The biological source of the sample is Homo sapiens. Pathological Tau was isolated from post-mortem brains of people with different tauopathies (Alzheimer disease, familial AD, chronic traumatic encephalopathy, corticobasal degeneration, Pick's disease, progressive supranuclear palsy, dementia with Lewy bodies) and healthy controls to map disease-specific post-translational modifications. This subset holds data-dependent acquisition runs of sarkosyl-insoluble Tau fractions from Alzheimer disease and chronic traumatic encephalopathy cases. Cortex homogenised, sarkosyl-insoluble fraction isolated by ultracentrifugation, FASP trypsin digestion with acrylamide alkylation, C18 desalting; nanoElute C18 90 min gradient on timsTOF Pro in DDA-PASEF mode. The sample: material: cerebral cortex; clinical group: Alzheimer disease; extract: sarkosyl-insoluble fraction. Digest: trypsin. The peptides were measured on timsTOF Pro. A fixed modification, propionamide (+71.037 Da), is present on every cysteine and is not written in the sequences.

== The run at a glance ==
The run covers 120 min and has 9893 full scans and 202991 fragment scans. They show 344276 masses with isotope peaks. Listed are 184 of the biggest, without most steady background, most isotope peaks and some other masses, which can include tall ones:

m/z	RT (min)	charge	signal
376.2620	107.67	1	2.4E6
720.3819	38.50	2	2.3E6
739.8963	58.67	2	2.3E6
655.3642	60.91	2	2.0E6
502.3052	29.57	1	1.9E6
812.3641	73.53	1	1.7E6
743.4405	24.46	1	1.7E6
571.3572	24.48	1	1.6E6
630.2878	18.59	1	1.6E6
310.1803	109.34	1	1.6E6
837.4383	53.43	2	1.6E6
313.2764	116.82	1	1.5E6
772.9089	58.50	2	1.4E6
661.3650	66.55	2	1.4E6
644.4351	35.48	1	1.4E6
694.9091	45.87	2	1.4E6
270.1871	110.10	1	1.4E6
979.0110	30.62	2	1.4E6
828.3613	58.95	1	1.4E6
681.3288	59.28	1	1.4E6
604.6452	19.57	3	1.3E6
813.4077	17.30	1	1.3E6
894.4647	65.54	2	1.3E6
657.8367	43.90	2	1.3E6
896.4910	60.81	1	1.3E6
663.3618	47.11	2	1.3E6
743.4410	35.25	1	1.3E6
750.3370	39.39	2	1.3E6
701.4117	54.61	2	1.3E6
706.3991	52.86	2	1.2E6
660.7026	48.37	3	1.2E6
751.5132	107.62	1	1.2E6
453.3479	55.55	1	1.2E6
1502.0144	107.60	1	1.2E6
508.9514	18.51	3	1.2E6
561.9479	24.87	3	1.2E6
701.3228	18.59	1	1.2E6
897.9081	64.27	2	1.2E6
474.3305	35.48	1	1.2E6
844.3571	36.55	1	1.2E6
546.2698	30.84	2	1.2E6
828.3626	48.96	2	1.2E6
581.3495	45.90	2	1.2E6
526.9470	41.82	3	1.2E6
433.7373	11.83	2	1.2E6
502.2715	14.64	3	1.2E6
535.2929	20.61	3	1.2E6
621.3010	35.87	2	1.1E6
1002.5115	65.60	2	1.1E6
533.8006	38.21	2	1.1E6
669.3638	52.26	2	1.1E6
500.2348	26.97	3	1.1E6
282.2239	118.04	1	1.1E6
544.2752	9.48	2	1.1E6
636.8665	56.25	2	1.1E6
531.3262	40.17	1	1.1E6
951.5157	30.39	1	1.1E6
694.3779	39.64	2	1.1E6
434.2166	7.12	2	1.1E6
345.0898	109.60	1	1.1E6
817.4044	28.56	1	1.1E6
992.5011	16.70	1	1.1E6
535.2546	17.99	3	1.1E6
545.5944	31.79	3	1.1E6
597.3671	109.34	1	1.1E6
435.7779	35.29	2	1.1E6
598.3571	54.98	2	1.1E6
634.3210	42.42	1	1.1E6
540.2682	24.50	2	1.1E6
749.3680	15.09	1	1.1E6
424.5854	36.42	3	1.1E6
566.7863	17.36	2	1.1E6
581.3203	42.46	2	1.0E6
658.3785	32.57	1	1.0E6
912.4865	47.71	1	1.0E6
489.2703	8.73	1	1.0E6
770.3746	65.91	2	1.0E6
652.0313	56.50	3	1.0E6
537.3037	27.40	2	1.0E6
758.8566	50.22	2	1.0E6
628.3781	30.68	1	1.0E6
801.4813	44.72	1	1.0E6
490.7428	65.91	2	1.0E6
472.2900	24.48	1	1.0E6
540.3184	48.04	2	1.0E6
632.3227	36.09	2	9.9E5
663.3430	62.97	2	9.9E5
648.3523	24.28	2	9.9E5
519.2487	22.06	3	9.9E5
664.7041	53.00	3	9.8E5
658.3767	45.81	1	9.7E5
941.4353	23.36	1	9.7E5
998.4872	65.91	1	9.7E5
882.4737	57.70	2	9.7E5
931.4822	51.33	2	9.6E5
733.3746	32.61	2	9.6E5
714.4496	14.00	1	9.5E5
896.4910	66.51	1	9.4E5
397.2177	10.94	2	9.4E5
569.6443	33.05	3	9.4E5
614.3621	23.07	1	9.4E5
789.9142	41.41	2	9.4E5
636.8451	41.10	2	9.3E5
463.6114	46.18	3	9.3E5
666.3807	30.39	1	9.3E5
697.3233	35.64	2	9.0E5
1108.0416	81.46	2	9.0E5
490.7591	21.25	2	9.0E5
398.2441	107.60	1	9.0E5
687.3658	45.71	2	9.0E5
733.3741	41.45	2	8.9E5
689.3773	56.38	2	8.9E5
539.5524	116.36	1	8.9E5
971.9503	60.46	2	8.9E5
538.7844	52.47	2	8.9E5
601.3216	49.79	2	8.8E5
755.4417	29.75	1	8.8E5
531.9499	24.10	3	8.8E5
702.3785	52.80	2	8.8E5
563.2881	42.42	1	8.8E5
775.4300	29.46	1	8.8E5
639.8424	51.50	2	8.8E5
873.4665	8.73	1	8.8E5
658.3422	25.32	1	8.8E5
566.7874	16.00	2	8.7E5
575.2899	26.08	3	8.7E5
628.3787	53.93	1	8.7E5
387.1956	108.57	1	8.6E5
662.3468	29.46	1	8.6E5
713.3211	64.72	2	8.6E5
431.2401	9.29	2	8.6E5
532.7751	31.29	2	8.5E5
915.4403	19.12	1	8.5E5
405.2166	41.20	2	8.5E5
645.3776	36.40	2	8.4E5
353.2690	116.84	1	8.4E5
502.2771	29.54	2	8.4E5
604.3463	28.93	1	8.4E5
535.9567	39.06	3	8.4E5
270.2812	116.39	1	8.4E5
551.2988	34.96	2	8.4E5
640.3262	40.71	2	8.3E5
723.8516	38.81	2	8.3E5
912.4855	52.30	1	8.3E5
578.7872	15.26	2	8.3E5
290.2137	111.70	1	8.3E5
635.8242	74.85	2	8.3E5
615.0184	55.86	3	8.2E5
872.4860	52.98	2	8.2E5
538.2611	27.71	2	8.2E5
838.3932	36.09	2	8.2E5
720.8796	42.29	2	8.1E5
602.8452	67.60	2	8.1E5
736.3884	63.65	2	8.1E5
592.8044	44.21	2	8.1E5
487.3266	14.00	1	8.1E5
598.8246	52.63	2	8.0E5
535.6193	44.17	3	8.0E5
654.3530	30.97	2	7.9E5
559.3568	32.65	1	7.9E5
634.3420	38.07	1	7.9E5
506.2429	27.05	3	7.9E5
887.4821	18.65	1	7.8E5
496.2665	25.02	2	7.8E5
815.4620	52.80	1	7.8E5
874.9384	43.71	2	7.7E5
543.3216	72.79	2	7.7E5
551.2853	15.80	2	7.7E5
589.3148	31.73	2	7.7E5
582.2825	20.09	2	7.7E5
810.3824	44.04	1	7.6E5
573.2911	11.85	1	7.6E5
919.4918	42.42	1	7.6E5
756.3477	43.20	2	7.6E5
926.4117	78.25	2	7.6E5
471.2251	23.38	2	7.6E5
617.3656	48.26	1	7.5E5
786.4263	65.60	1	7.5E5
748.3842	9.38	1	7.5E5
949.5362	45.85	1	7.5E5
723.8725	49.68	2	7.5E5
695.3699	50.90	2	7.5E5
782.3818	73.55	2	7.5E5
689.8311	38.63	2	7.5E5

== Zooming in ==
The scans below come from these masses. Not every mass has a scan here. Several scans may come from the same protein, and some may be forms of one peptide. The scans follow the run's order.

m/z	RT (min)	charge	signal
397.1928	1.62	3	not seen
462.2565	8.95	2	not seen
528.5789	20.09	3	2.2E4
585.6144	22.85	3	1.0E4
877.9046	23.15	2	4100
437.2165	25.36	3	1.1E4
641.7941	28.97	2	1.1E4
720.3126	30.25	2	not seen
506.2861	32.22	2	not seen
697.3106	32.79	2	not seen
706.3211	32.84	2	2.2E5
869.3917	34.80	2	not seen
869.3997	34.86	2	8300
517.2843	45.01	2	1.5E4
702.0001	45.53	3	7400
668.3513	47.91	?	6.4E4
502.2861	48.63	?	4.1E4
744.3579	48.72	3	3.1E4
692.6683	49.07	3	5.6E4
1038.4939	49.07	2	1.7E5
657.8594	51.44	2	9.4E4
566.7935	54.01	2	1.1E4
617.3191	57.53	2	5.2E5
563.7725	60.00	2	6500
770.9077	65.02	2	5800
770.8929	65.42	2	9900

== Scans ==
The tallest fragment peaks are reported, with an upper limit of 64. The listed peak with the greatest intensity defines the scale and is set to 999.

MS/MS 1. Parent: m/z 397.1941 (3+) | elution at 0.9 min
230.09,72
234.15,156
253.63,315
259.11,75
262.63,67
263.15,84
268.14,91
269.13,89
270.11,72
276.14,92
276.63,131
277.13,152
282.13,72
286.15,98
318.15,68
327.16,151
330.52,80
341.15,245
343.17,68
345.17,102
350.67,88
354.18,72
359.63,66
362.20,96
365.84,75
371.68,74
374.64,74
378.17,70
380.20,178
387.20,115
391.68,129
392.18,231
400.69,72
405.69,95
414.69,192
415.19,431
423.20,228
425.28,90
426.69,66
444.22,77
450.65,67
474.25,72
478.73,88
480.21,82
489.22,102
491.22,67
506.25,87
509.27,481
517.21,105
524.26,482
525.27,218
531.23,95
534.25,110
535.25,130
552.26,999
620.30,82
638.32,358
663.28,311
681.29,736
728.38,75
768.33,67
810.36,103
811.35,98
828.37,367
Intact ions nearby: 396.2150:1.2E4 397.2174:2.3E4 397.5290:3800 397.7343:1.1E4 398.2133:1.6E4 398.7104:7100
Marked peaks: y2 234.15, b2-H2O 268.14, b2-NH3 269.13, b4 2+ 276.63, b2 286.15, b5 2+ 341.15, y3-NH3 345.17, y8 3+ 354.18, a3 387.20, b6-H2O 2+ 405.69, b6 2+ 414.69, b3 415.19, y4 509.27, b4 552.26, y5-H2O 620.30, y5 638.32, b5-H2O 663.28, b5 681.29, b6-H2O 810.36, b6-NH3 811.35, b6 828.37
Top candidate: EREHEFQSK
Reliability: confident

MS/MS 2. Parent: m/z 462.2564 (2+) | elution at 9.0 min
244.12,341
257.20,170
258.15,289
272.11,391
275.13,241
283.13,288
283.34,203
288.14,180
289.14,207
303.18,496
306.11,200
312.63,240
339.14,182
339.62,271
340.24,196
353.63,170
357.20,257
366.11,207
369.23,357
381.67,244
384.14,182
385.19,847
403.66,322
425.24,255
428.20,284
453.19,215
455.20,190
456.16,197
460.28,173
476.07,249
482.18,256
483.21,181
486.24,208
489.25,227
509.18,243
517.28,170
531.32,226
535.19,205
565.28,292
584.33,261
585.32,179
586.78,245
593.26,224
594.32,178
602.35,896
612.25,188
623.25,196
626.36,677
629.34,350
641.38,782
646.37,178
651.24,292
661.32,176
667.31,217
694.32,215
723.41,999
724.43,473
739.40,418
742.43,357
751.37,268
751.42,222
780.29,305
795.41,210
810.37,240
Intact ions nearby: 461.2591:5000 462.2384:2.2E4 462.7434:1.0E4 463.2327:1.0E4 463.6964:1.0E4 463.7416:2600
Marked peaks: b2 257.20, y2 283.13, b5 641.38, y5 667.31, b6 742.43, y6 795.41
Top candidate: KKPCITY
Reliability: unlikely

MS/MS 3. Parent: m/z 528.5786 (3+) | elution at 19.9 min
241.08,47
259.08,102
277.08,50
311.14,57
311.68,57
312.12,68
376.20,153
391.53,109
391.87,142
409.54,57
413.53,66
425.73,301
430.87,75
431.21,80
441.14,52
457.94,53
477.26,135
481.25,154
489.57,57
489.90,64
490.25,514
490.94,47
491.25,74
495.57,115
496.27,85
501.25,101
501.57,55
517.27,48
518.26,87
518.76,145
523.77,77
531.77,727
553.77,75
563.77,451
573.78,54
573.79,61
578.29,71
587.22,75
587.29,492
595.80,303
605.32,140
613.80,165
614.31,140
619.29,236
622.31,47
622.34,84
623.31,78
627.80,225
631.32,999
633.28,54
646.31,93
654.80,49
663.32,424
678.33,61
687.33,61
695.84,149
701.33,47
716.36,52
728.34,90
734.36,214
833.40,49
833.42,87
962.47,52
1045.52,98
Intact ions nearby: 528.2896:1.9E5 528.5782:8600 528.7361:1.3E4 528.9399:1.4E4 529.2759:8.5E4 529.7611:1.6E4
Marked peaks: b2-H2O 241.08, y4 2+ 311.68, b3-H2O 312.12, y5 2+ 376.20, y6 2+ 425.73, y3-NH3 477.26, y7-H2O 2+ 481.25, y7 2+ 490.25, y8-CH4SO 2+ 531.77, y8 2+ 563.77, b5-H2O 587.22, y9-CH4SO 2+ 595.80, y4-NH3 605.32, y9-NH3 2+ 619.29, y4 622.34, y9 2+ 627.80, y10-CH4SO 2+ 631.32, y10-NH3 2+ 654.80, y10 2+ 663.32, y5-NH3 734.36, y6-NH3 833.42, y7-NH3 962.47
Top candidate: EEAQM(ox)EVEQYRR
Reliability: confident

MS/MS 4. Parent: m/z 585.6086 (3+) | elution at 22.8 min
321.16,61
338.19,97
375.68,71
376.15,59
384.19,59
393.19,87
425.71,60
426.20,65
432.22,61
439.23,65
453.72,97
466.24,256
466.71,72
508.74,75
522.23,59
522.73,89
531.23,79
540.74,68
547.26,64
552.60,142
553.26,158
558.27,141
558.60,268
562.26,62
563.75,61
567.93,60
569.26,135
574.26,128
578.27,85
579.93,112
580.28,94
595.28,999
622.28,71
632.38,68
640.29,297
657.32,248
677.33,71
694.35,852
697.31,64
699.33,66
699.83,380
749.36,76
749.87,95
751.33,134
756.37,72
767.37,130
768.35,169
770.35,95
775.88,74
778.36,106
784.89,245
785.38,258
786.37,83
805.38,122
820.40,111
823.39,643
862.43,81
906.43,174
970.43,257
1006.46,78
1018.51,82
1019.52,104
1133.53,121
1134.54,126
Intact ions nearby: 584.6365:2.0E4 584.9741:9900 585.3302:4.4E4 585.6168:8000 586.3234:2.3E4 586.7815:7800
Marked peaks: y2-NH3 321.16, y2 338.19, int(M(ox)EV) 376.15, b7-H2O 2+ 384.19, b7 2+ 393.19, b4-H2O 439.23, y3 466.24, b8 2+ 466.71, b9-H2O 2+ 522.23, b9 2+ 531.23, y8-H2O 2+ 540.74, b5-NH3 569.26, prec-NH3 3+ 579.93, y4 595.28, b6-NH3 640.29, b6 657.32, y5-NH3 677.33, y5 694.35, b7-H2O 767.37, b7-NH3 768.35, y12 2+ 778.36, b7 785.38, y6 823.39, y7-CH4SO 906.43, y7 970.43
Top candidate: QAKEEAQM(ox)EVEQYR
Reliability: confident

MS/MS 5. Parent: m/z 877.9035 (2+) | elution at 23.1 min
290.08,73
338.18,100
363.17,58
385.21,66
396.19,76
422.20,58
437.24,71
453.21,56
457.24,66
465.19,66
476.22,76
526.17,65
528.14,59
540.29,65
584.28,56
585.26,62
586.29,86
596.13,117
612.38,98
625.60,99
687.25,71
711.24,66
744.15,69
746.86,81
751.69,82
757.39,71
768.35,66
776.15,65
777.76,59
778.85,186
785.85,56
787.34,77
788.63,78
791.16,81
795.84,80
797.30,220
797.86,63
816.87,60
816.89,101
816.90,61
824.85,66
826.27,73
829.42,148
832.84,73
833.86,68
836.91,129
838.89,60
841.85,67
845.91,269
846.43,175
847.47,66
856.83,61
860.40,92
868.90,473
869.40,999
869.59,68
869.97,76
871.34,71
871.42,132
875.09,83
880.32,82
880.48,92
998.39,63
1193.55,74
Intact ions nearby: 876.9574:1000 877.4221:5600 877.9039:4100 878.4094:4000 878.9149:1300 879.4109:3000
Marked peaks: y2 338.18, b4 457.24, y9 2+ 585.26, b5 586.29, b7-NH3 768.35, prec-CH4SO 2+ 845.91, prec-H2O 2+ 868.90, prec-NH3 2+ 869.40
Top candidate: QAKEEAQM(ox)EVEQYR
Reliability: possible

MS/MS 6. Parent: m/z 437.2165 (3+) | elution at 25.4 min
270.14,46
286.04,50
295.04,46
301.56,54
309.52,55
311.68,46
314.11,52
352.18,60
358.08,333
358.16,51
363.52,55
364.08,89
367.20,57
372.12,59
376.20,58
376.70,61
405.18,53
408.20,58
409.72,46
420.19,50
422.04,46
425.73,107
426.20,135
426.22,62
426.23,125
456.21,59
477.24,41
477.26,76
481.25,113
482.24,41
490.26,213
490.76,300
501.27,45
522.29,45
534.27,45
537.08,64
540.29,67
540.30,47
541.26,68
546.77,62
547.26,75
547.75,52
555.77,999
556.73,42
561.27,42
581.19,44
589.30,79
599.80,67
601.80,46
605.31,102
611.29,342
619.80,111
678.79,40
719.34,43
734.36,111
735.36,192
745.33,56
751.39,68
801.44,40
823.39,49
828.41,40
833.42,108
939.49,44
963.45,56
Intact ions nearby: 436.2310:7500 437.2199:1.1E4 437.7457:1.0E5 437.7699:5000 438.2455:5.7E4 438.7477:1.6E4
Against scan 3, the neutral mass is about 274.09 Da lighter. Recurring here: scan 3's y4 2+, y5 2+, y6 2+ and y7 2+.
Marked peaks: y4 2+ 311.68, y5-H2O 2+ 367.20, y5 2+ 376.20, y6 2+ 425.73, y3-NH3 477.26, y7-H2O 2+ 481.25, y7 2+ 490.26, y8-H2O 2+ 546.77, y8-NH3 2+ 547.26, y8 2+ 555.77, y4-NH3 605.31, y9-NH3 2+ 611.29, y9 2+ 619.80, y5-NH3 734.36, y5 751.39, y6-NH3 833.42
Top candidate: AQMEVEQYRR
Reliability: confident

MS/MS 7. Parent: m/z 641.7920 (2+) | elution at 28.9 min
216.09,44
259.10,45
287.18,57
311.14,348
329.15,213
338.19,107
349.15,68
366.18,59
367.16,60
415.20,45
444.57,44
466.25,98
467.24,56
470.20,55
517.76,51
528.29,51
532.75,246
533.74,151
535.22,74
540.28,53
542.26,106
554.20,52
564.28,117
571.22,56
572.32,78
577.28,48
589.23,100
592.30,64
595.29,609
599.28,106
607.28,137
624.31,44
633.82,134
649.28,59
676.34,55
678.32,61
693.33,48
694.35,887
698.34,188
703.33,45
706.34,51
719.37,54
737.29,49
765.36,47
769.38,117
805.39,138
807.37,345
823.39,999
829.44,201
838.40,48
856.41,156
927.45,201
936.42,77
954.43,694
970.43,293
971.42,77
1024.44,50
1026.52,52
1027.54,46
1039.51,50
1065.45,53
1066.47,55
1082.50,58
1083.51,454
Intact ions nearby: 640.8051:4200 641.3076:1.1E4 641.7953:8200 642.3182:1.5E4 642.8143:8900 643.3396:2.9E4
Relative to scan 4, this peptide measures about 472.23 Da lighter. The peaks in common include scan 4's y2, y3, y4, y5 and y6.
Marked peaks: b3-H2O 311.14, b3 329.15, y2 338.19, y3 466.25, y8-H2O 2+ 532.75, b5-H2O 571.22, y9 2+ 577.28, b5 589.23, y4 595.29, y5-H2O 676.34, y5 694.35, y6-H2O 805.39, y6 823.39, y7-H2O 936.42, y7 954.43, y8-NH3 1065.45, y8 1082.50
Top candidate: EAQMEVEQYR
Reliability: confident

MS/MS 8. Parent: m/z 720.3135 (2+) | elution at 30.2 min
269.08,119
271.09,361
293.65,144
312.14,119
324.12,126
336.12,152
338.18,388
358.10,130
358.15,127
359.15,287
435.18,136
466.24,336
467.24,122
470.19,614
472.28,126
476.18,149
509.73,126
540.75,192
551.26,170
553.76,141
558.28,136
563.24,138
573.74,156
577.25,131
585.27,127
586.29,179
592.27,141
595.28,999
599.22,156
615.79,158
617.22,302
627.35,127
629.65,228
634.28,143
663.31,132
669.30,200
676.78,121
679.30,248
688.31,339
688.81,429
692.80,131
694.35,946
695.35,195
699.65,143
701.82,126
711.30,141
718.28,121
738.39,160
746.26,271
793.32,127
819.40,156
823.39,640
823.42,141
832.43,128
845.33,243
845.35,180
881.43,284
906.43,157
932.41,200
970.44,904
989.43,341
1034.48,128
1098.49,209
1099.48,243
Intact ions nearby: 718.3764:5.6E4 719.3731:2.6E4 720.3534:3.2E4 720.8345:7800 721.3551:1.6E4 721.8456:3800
Compared with scan 7, the neutral mass is about 157.04 Da heavier. Recurring here: scan 7's y2, y3, y4, y5 and y6. Moved by the same mass: that scan's b5 to 746.26 (b6 here).
Marked peaks: y2 338.18, y3 466.24, y4 595.28, b5-H2O 599.22, b5 617.22, y5 694.35, prec-H2O 2+ 711.30, b6 746.26, y6 823.39, b7 845.33
Top candidate: (fo)-EEAQMEVEQYR
Reliability: probable

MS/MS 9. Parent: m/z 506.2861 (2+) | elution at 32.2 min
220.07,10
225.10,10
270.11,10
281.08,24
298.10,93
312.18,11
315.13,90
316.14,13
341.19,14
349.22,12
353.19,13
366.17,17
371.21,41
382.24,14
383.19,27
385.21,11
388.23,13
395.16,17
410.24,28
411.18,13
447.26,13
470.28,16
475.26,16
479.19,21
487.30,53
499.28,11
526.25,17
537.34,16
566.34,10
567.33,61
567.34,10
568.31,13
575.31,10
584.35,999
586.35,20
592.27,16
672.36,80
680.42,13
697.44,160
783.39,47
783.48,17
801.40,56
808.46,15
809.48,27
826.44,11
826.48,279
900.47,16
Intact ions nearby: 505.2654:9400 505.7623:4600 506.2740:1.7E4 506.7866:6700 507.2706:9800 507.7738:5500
Marked peaks: b3-NH3 298.10, b3 315.13, y6 2+ 349.22, y3-NH3 371.21, y3 388.23, b4-NH3 411.18, y4-NH3 470.28, y4 487.30, y5-NH3 567.33, y5 584.35, y6 697.44, y7 826.48
Top candidate: GQEIPVNVR
Reliability: confident

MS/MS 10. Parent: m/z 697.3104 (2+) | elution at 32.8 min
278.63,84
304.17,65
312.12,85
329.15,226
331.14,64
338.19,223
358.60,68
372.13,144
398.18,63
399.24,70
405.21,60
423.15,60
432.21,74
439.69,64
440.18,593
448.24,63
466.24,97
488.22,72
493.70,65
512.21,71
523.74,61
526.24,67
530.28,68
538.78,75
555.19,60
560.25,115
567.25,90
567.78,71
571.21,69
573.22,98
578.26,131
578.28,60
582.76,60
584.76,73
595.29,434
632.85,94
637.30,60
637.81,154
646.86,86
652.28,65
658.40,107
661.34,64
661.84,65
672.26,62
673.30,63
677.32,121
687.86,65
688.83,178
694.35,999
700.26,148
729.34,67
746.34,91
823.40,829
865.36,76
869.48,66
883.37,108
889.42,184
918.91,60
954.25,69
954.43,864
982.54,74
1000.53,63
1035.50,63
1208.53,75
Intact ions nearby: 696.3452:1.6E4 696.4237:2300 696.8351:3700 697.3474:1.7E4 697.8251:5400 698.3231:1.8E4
Relative to scan 8, the neutral mass is about 46.01 Da lighter. The peaks in common include that scan's y2, y3, y4, y5 and y6. Shifted by that mass: that scan's b5 to 571.21, b6 to 700.26.
Marked peaks: b3 312.12, int(EAQ) 329.15, int(AQM) 331.14, y2 338.19, b4-NH3 423.15, b4 440.18, y3 466.24, int(QMEV) 488.22, b5 571.21, y4-NH3 578.26, y4 595.29, y5-NH3 677.32, y5 694.35, b6 700.26, y6 823.40, y7 954.43
Top candidate: (pyro)-EEAQMEVEQYR
Reliability: likely

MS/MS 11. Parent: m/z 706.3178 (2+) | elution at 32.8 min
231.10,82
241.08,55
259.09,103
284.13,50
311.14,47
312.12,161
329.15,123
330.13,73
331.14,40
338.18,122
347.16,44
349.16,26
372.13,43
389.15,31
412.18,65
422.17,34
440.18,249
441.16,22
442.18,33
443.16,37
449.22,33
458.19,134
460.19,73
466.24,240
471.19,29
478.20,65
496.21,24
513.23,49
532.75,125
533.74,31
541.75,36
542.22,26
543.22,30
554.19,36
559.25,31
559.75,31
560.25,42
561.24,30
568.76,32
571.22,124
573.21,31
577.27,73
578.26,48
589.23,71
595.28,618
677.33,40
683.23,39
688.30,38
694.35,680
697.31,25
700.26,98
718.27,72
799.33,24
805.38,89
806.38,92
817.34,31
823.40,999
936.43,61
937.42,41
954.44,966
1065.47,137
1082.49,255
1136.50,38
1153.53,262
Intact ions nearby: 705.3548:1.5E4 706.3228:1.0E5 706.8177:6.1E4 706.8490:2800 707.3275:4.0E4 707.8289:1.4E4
Relative to scan 8, this peptide measures about 27.99 Da lighter. Recurring here: scan 8's y2, y3, y4, y5 and y6. Moved by the same mass: that scan's b5 to 589.23, b6 to 718.27, b7 to 817.34.
Marked peaks: a2 231.10, b2-H2O 241.08, b2 259.09, int(EAQ-H2O) 311.14, b3-H2O 312.12, int(EAQ) 329.15, b3 330.13, y2 338.18, int(QME) 389.15, b4-H2O 440.18, b4-NH3 441.16, y3-NH3 449.22, b4 458.19, int(EAQM) 460.19, y3 466.24, y8-H2O 2+ 532.75, y8 2+ 541.75, y9-NH3 2+ 568.76, b5-H2O 571.22, y9 2+ 577.27, y4-NH3 578.26, b5 589.23, y4 595.28, y5-NH3 677.33, y5 694.35, prec-H2O 2+ 697.31, b6-H2O 700.26, b6 718.27, b7-H2O 799.33, y6-H2O 805.38, y6-NH3 806.38, b7 817.34, y6 823.40, y7-H2O 936.43, y7-NH3 937.42, y7 954.44, y8-NH3 1065.47, y8 1082.49, y9-NH3 1136.50, y9 1153.53
Top candidate: EEAQMEVEQYR
Reliability: confident

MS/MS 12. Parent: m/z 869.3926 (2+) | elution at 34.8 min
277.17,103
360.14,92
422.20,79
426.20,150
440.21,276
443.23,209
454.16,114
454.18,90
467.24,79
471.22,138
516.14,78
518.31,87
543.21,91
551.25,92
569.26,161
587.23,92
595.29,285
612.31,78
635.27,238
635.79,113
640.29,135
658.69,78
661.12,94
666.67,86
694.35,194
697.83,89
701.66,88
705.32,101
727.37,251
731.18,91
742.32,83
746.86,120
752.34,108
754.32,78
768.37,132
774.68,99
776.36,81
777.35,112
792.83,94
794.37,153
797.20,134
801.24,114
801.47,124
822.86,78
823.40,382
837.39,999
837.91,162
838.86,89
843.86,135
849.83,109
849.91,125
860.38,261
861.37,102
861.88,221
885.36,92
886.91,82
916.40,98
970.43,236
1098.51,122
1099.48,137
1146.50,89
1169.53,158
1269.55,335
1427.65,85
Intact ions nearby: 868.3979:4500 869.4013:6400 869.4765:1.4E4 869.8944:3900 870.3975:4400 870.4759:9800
Against scan 4, the neutral mass is about 17.03 Da lighter. Recurring here: that scan's y4, y5, y6 and y7. Shifted by that mass: that scan's b6 to 640.29.
Marked peaks: b4-H2O 422.20, b4 440.21, b5-H2O 551.25, b5 569.26, y4 595.29, b6 640.29, y5 694.35, y11-H2O 2+ 705.32, b7 768.37, y6 823.40, prec-CH4SO 2+ 837.39, prec-H2O 2+ 860.38, y7 970.43, y8 1098.51, y9 1169.53
Top candidate: (pyro)-QAKEEAQM(ox)EVEQYR
Reliability: confident

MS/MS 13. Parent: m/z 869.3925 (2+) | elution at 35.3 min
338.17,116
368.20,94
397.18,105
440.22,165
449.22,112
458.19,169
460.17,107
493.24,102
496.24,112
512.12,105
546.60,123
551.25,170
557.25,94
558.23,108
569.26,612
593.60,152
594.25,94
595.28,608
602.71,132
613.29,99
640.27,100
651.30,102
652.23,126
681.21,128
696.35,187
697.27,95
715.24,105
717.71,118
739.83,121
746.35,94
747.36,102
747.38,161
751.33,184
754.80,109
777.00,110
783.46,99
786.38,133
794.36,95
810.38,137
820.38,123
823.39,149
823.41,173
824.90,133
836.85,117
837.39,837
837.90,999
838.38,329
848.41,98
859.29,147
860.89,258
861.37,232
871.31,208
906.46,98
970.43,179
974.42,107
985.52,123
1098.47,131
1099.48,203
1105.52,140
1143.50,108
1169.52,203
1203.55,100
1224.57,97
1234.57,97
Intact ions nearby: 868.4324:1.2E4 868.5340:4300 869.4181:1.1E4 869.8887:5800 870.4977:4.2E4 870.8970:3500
Same precursor as scan 12 and at about the same time. Recurring here: that scan's b4, b5, y4, y6, y7 and y9.
Marked peaks: b4 440.22, y3-NH3 449.22, b8 2+ 458.19, b5-H2O 551.25, b5 569.26, y4 595.28, b7-NH3 751.33, y6 823.39, prec-CH4SO 2+ 837.39, prec-CH4SO 2+ isotope 837.90, prec-NH3 2+ 860.89, y7 970.43, y8 1098.47, y9-CH4SO 1105.52, b10 1143.50, y9 1169.52, y10-CH4SO 1234.57
Top candidate: (pyro)-QAKEEAQM(ox)EVEQYR
Reliability: probable

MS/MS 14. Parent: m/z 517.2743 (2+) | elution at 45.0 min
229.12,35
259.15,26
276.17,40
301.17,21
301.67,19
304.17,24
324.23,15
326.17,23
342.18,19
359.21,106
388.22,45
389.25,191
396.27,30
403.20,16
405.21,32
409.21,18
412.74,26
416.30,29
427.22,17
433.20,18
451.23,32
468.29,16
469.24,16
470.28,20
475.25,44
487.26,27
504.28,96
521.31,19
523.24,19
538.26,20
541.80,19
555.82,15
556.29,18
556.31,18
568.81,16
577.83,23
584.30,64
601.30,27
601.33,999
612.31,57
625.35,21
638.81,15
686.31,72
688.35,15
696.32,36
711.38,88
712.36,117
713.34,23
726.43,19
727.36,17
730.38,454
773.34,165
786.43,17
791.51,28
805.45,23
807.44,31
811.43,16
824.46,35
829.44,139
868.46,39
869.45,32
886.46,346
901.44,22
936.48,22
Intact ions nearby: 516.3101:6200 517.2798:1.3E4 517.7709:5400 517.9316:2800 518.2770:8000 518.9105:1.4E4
Marked peaks: int(VE) 229.12, y2-NH3 259.15, y2 276.17, y5 2+ 301.17, b3 304.17, int(VEP) 326.17, y3 389.25, a4 405.21, int(PDLT) 427.22, b4 433.20, y4-NH3 487.26, y4 504.28, y5-NH3 584.30, y5 601.33, y6-H2O 712.36, y6-NH3 713.34, y6 730.38, y7-H2O 811.43, y7 829.44, y8-H2O 868.46, y8-NH3 869.45, y8 886.46
Top candidate: FGVEPDLTR
Reliability: confident

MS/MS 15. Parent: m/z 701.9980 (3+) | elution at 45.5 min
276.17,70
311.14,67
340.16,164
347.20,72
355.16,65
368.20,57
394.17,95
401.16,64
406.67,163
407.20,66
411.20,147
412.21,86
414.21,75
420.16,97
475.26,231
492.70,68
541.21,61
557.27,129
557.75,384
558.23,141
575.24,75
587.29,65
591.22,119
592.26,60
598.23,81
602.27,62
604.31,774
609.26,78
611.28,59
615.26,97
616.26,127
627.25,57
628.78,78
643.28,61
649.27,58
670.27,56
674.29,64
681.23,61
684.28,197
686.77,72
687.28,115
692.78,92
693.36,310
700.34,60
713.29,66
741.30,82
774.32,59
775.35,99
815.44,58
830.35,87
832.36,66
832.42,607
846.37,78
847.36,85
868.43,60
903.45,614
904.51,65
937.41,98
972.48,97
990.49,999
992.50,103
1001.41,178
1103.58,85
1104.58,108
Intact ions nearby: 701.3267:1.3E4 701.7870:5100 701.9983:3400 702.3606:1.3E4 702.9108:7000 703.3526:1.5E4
Marked peaks: y2 276.17, y3 347.20, y4 475.26, b5-NH3 541.21, b5 558.23, b6-NH3 598.23, y5 604.31, b6 615.26, b7-H2O 684.28, b8 830.35, y7 832.42, y8 903.45, y9-H2O 972.48, y9 990.49, b10 1001.41, y10 1103.58, y10 isotope 1104.58
Top candidate: (fo)-QQAAMGSQGNLSAEVEQATR
Reliability: likely

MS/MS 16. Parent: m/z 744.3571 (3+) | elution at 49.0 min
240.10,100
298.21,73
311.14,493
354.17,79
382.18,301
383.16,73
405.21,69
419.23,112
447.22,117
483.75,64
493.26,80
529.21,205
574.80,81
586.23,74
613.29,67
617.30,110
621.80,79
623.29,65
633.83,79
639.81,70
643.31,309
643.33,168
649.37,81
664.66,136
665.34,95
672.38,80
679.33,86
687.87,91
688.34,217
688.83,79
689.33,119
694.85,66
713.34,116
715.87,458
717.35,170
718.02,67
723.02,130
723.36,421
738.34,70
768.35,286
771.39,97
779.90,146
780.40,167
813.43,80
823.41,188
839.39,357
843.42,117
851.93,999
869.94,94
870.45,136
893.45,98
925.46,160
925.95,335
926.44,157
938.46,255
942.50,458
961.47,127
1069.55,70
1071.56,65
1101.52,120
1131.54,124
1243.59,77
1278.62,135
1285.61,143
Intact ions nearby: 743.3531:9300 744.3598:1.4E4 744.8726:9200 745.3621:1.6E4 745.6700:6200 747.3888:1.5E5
Marked peaks: b2 240.10, b3 311.14, b4 382.18, b5 529.21, b6 586.23, y19 3+ 664.66, y13 2+ 715.87, prec-H2O 3+ 738.34, y14-NH3 2+ 771.39, y14 2+ 779.90, y14 2+ isotope 780.40, y15 2+ 823.41, y16-NH3 2+ 843.42, y16 2+ 851.93, y17-CH4SO 2+ 893.45, y17 2+ 925.46, y17 2+ isotope 925.95
Top candidate: (pyro)-QQAAM(ox)GSQGNLSAEVEQATRR
Reliability: probable

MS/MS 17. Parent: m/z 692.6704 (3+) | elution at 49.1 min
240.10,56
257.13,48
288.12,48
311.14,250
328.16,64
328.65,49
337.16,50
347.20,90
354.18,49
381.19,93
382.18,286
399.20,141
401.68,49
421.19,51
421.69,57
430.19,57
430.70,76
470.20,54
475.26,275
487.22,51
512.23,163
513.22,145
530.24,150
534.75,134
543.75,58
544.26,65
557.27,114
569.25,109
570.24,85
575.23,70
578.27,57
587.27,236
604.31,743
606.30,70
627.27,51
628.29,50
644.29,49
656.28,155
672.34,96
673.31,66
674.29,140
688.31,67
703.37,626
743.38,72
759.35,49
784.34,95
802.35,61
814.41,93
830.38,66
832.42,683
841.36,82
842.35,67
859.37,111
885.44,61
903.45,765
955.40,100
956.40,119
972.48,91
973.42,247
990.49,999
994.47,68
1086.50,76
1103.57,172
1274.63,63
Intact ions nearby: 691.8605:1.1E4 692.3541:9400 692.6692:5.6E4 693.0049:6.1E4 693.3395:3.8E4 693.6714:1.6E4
Marked peaks: b2-NH3 240.10, b2 257.13, int(SAE) 288.12, b3-NH3 311.14, b3 328.16, y3 347.20, b4-H2O 381.19, b4-NH3 382.18, b4 399.20, int(EQAT) 430.19, y4 475.26, b5-H2O 512.23, b5-NH3 513.22, b5 530.24, b6-H2O 569.25, b6-NH3 570.24, y5 604.31, b7-H2O 656.28, b7 674.29, y6 703.37, b8-H2O 784.34, b8 802.35, y7-H2O 814.41, y7 832.42, b9-H2O 841.36, b9-NH3 842.35, b9 859.37, y8-H2O 885.44, y8 903.45, b10-H2O 955.40, b10-H2O isotope 956.40, y9-H2O 972.48, b10 973.42, y9 990.49, b11 1086.50, y10 1103.57, y12 1274.63
Top candidate: QQAAMGSQGNLSAEVEQATR
Reliability: confident

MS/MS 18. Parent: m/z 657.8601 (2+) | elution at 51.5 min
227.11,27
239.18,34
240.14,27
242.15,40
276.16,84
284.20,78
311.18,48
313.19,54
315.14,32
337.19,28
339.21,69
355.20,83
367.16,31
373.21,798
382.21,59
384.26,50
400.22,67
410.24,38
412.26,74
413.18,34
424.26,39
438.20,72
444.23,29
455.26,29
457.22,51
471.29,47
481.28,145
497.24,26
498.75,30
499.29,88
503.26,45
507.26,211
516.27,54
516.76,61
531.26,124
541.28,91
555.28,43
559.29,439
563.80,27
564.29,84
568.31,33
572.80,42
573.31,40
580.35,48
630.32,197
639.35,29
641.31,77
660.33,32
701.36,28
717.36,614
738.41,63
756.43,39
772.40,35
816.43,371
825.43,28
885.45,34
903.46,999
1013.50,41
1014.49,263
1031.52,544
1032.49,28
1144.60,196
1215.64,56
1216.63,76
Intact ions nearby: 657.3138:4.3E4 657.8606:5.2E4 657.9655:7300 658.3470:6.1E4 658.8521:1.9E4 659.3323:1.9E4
Marked peaks: int(IQ) 242.15, y2 276.16, b3 284.20, int(AIQ) 313.19, y3-H2O 355.20, y3 373.21, a4 384.26, int(AIQS) 400.22, b4 412.26, int(WPE) 413.18, int(VSAW) 444.23, a5 471.29, b5-H2O 481.28, b5 499.29, y9-H2O 2+ 507.26, y9 2+ 516.27, y9 2+ isotope 516.76, y4-H2O 541.28, y4 559.29, y10-H2O 2+ 563.80, y10-NH3 2+ 564.29, y10 2+ 572.80, b6-H2O 580.35, y5 630.32, y6 717.36, b8-H2O 738.41, b8 756.43, y7 816.43, y8-H2O 885.45, y8 903.46, y9-NH3 1014.49, y9 1031.52, y10 1144.60, y11 1215.64
Top candidate: VAIQSVSAWPEK
Reliability: confident

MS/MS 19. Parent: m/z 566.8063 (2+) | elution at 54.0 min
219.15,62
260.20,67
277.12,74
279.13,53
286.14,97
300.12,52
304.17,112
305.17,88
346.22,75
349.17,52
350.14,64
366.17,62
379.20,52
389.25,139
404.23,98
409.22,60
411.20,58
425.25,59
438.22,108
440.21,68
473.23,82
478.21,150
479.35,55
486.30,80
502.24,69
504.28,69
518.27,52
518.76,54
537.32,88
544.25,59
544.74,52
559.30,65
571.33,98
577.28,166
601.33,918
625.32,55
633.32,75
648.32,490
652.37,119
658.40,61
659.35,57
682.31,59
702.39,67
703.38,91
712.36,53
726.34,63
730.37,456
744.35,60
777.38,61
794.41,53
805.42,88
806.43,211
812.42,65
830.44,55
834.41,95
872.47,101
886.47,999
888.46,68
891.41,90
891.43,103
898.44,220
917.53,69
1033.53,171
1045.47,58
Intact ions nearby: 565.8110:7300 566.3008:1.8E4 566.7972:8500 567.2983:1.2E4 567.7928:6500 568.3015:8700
Against scan 14, this peptide measures about 99.06 Da heavier. The peaks in common include that scan's y3, y4, y5, y6 and y8.
Marked peaks: a2 219.15, b3 304.17, y3 389.25, y4 504.28, y5 601.33, y6-H2O 712.36, b7-H2O 726.34, y6 730.37, b7 744.35, y7-NH3 812.42, y8 886.47, y9 1033.53
Top candidate: VFGVEPDLTR
Reliability: confident

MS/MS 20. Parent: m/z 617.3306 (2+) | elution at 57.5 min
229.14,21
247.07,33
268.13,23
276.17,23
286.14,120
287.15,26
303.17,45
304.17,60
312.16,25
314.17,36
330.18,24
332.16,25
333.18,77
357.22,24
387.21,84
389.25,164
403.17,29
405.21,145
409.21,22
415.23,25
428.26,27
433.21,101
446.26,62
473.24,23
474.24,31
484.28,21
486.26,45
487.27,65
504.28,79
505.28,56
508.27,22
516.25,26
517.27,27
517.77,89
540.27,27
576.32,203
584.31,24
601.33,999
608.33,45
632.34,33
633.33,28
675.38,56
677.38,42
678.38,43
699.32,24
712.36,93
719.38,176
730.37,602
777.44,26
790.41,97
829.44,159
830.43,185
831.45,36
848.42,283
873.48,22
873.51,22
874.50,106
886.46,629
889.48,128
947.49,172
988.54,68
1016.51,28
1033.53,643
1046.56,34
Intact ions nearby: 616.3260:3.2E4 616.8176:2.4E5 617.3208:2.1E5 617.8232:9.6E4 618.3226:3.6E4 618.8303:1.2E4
Relative to scan 19, this peptide measures about 101.05 Da heavier. Recurring here: that scan's y3, y5, y8 and y9. Moved by the same mass: that scan's b3 to 405.21 (b4 here).
Marked peaks: y2 276.17, int(VFG) 304.17, b3-H2O 330.18, b4-H2O 387.21, y3 389.25, b4 405.21, y7 2+ 415.23, int(FGVE) 433.21, b5 504.28, y9-H2O 2+ 508.27, y9 2+ 517.27, y5-NH3 584.31, y5 601.33, prec-H2O 2+ 608.33, b6 633.33, b7-H2O 712.36, b7 730.37, y7 829.44, y8 886.46, y9-NH3 1016.51, y9 1033.53
Top candidate: TVFGVEPDLTR
Reliability: confident
Probably mixed in: ADVVESWIGEK/2 at m/z 616.81, with b3 286.14, y3 333.18, y4 446.26, y5 632.34, y6 719.38, y7 848.42, y8 947.49, y9 1046.56

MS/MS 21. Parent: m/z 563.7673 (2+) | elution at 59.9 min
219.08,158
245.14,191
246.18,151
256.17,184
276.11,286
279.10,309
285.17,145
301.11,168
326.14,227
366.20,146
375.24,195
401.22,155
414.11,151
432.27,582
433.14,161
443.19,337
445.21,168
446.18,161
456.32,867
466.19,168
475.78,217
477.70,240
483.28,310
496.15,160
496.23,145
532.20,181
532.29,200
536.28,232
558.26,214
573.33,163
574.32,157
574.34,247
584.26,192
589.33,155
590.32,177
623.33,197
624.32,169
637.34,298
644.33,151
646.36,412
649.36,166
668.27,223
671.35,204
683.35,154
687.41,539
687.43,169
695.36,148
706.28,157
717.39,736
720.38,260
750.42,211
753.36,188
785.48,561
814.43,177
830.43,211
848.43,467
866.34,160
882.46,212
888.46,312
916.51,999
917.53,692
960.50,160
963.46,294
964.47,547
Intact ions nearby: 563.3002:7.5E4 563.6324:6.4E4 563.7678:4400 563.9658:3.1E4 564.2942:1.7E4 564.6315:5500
Marked peaks: y2 246.18, b2 279.10, y3 432.27, y5 646.36, y6 717.39, y7-H2O 830.43, y7 848.43, y8 963.46
Top candidate: YDMADVWVK
Reliability: confident

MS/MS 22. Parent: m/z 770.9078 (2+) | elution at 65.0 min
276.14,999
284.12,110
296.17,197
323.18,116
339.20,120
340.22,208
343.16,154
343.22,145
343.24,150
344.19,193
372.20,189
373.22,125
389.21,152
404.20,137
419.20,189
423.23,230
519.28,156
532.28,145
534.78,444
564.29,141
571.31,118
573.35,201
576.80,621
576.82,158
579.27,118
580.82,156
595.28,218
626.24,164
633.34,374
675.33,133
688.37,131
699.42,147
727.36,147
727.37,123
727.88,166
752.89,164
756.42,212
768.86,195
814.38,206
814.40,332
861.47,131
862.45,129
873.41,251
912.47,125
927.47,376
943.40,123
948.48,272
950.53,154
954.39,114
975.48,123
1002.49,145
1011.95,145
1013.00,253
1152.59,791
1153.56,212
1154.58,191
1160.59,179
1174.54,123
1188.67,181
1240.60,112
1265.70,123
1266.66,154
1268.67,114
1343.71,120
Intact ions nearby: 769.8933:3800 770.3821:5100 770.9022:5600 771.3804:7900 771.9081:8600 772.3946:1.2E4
Marked peaks: b2 276.14, int(QIP) 339.20, b3-NH3 372.20, b3 389.21, y6 564.29, y11 2+ 576.80, y12 2+ 633.34, y13-H2O 2+ 688.37, y7 727.36, y8 814.40, y9 927.47, y11 1152.59, y12 1265.70
Top candidate: FQIPQISYASTSAK
Reliability: probable

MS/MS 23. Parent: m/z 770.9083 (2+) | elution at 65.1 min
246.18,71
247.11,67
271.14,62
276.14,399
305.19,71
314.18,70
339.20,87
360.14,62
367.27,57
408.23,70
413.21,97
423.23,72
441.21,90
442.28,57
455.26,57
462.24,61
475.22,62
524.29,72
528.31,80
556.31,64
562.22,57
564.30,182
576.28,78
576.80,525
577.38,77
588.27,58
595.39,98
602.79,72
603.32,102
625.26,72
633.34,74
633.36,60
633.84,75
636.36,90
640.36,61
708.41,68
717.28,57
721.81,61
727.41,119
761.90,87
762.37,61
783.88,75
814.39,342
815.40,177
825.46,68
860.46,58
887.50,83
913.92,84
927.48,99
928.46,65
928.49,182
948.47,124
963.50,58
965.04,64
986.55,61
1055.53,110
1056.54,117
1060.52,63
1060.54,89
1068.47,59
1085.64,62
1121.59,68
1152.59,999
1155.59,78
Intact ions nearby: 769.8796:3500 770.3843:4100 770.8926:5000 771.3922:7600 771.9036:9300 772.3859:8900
Same precursor as scan 22 and at about the same time. Shared peaks include that scan's b2, y6, y8, y9, y11, y11 2+ and y12 2+.
Marked peaks: b2 276.14, y3 305.19, int(QIP) 339.20, y6 564.30, y11 2+ 576.80, y12 2+ 633.34, b6 727.41, prec-H2O 2+ 761.90, y8 814.39, y9 927.48, y10 1055.53, y10 isotope 1056.54, y11 1152.59
Top candidate: FQIPQISYASTSAK
Reliability: confident

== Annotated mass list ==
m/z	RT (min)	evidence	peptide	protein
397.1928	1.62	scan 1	EREHEFQSK	ATP6V1G2
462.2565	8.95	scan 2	KKPCITY (only a guess)	CNDP2, if the peptide is right
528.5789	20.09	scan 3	EEAQM(ox)EVEQYRR	ATP6V1G2
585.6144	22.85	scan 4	QAKEEAQM(ox)EVEQYR	ATP6V1G2
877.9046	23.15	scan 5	QAKEEAQM(ox)EVEQYR (uncertain)	ATP6V1G2, if the peptide is right
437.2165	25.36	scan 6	AQMEVEQYRR	ATP6V1G2
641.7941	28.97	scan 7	EAQMEVEQYR	ATP6V1G2
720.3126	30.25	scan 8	(fo)-EEAQMEVEQYR	ATP6V1G2
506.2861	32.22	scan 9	GQEIPVNVR	CNDP2
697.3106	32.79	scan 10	(pyro)-EEAQMEVEQYR (uncertain)	ATP6V1G2, if the peptide is right
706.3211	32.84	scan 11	EEAQMEVEQYR	ATP6V1G2
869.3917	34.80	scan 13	(pyro)-QAKEEAQM(ox)EVEQYR	ATP6V1G2
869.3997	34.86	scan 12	(pyro)-QAKEEAQM(ox)EVEQYR	ATP6V1G2
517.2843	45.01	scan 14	FGVEPDLTR	CNDP2
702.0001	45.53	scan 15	(fo)-QQAAMGSQGNLSAEVEQATR (uncertain)	ATP6V1G2, if the peptide is right
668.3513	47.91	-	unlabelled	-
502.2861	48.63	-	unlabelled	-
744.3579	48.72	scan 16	(pyro)-QQAAM(ox)GSQGNLSAEVEQATRR	ATP6V1G2
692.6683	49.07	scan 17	QQAAMGSQGNLSAEVEQATR	ATP6V1G2
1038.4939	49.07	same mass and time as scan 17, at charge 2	QQAAMGSQGNLSAEVEQATR	ATP6V1G2
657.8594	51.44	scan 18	VAIQSVSAWPEK	CNDP2
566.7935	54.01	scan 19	VFGVEPDLTR	CNDP2
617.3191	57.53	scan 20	TVFGVEPDLTR	CNDP2
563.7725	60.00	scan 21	YDMADVWVK	EXOC4
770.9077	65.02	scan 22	FQIPQISYASTSAK	GRM3 (or a close relative)
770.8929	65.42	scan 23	FQIPQISYASTSAK	GRM3 (or a close relative)

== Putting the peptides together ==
- Scans 1, 3, 4, 6, 7, 8, 11, 12, 13, 16 and 17: 8 peptides of V-type proton ATPase subunit G 2 (ATP6V1G2, O95670). These scans cover residues 35-79 of its 118 residues. Scans 5, 10 and 15 may belong here too.
- Scans 9, 14, 18, 19 and 20: 5 peptides of Cytosolic non-specific dipeptidase (CNDP2, Q96KP4). These scans cover residues 26-37, 151-159 and 403-413 of its 475 residues. Scan 2 may belong here too.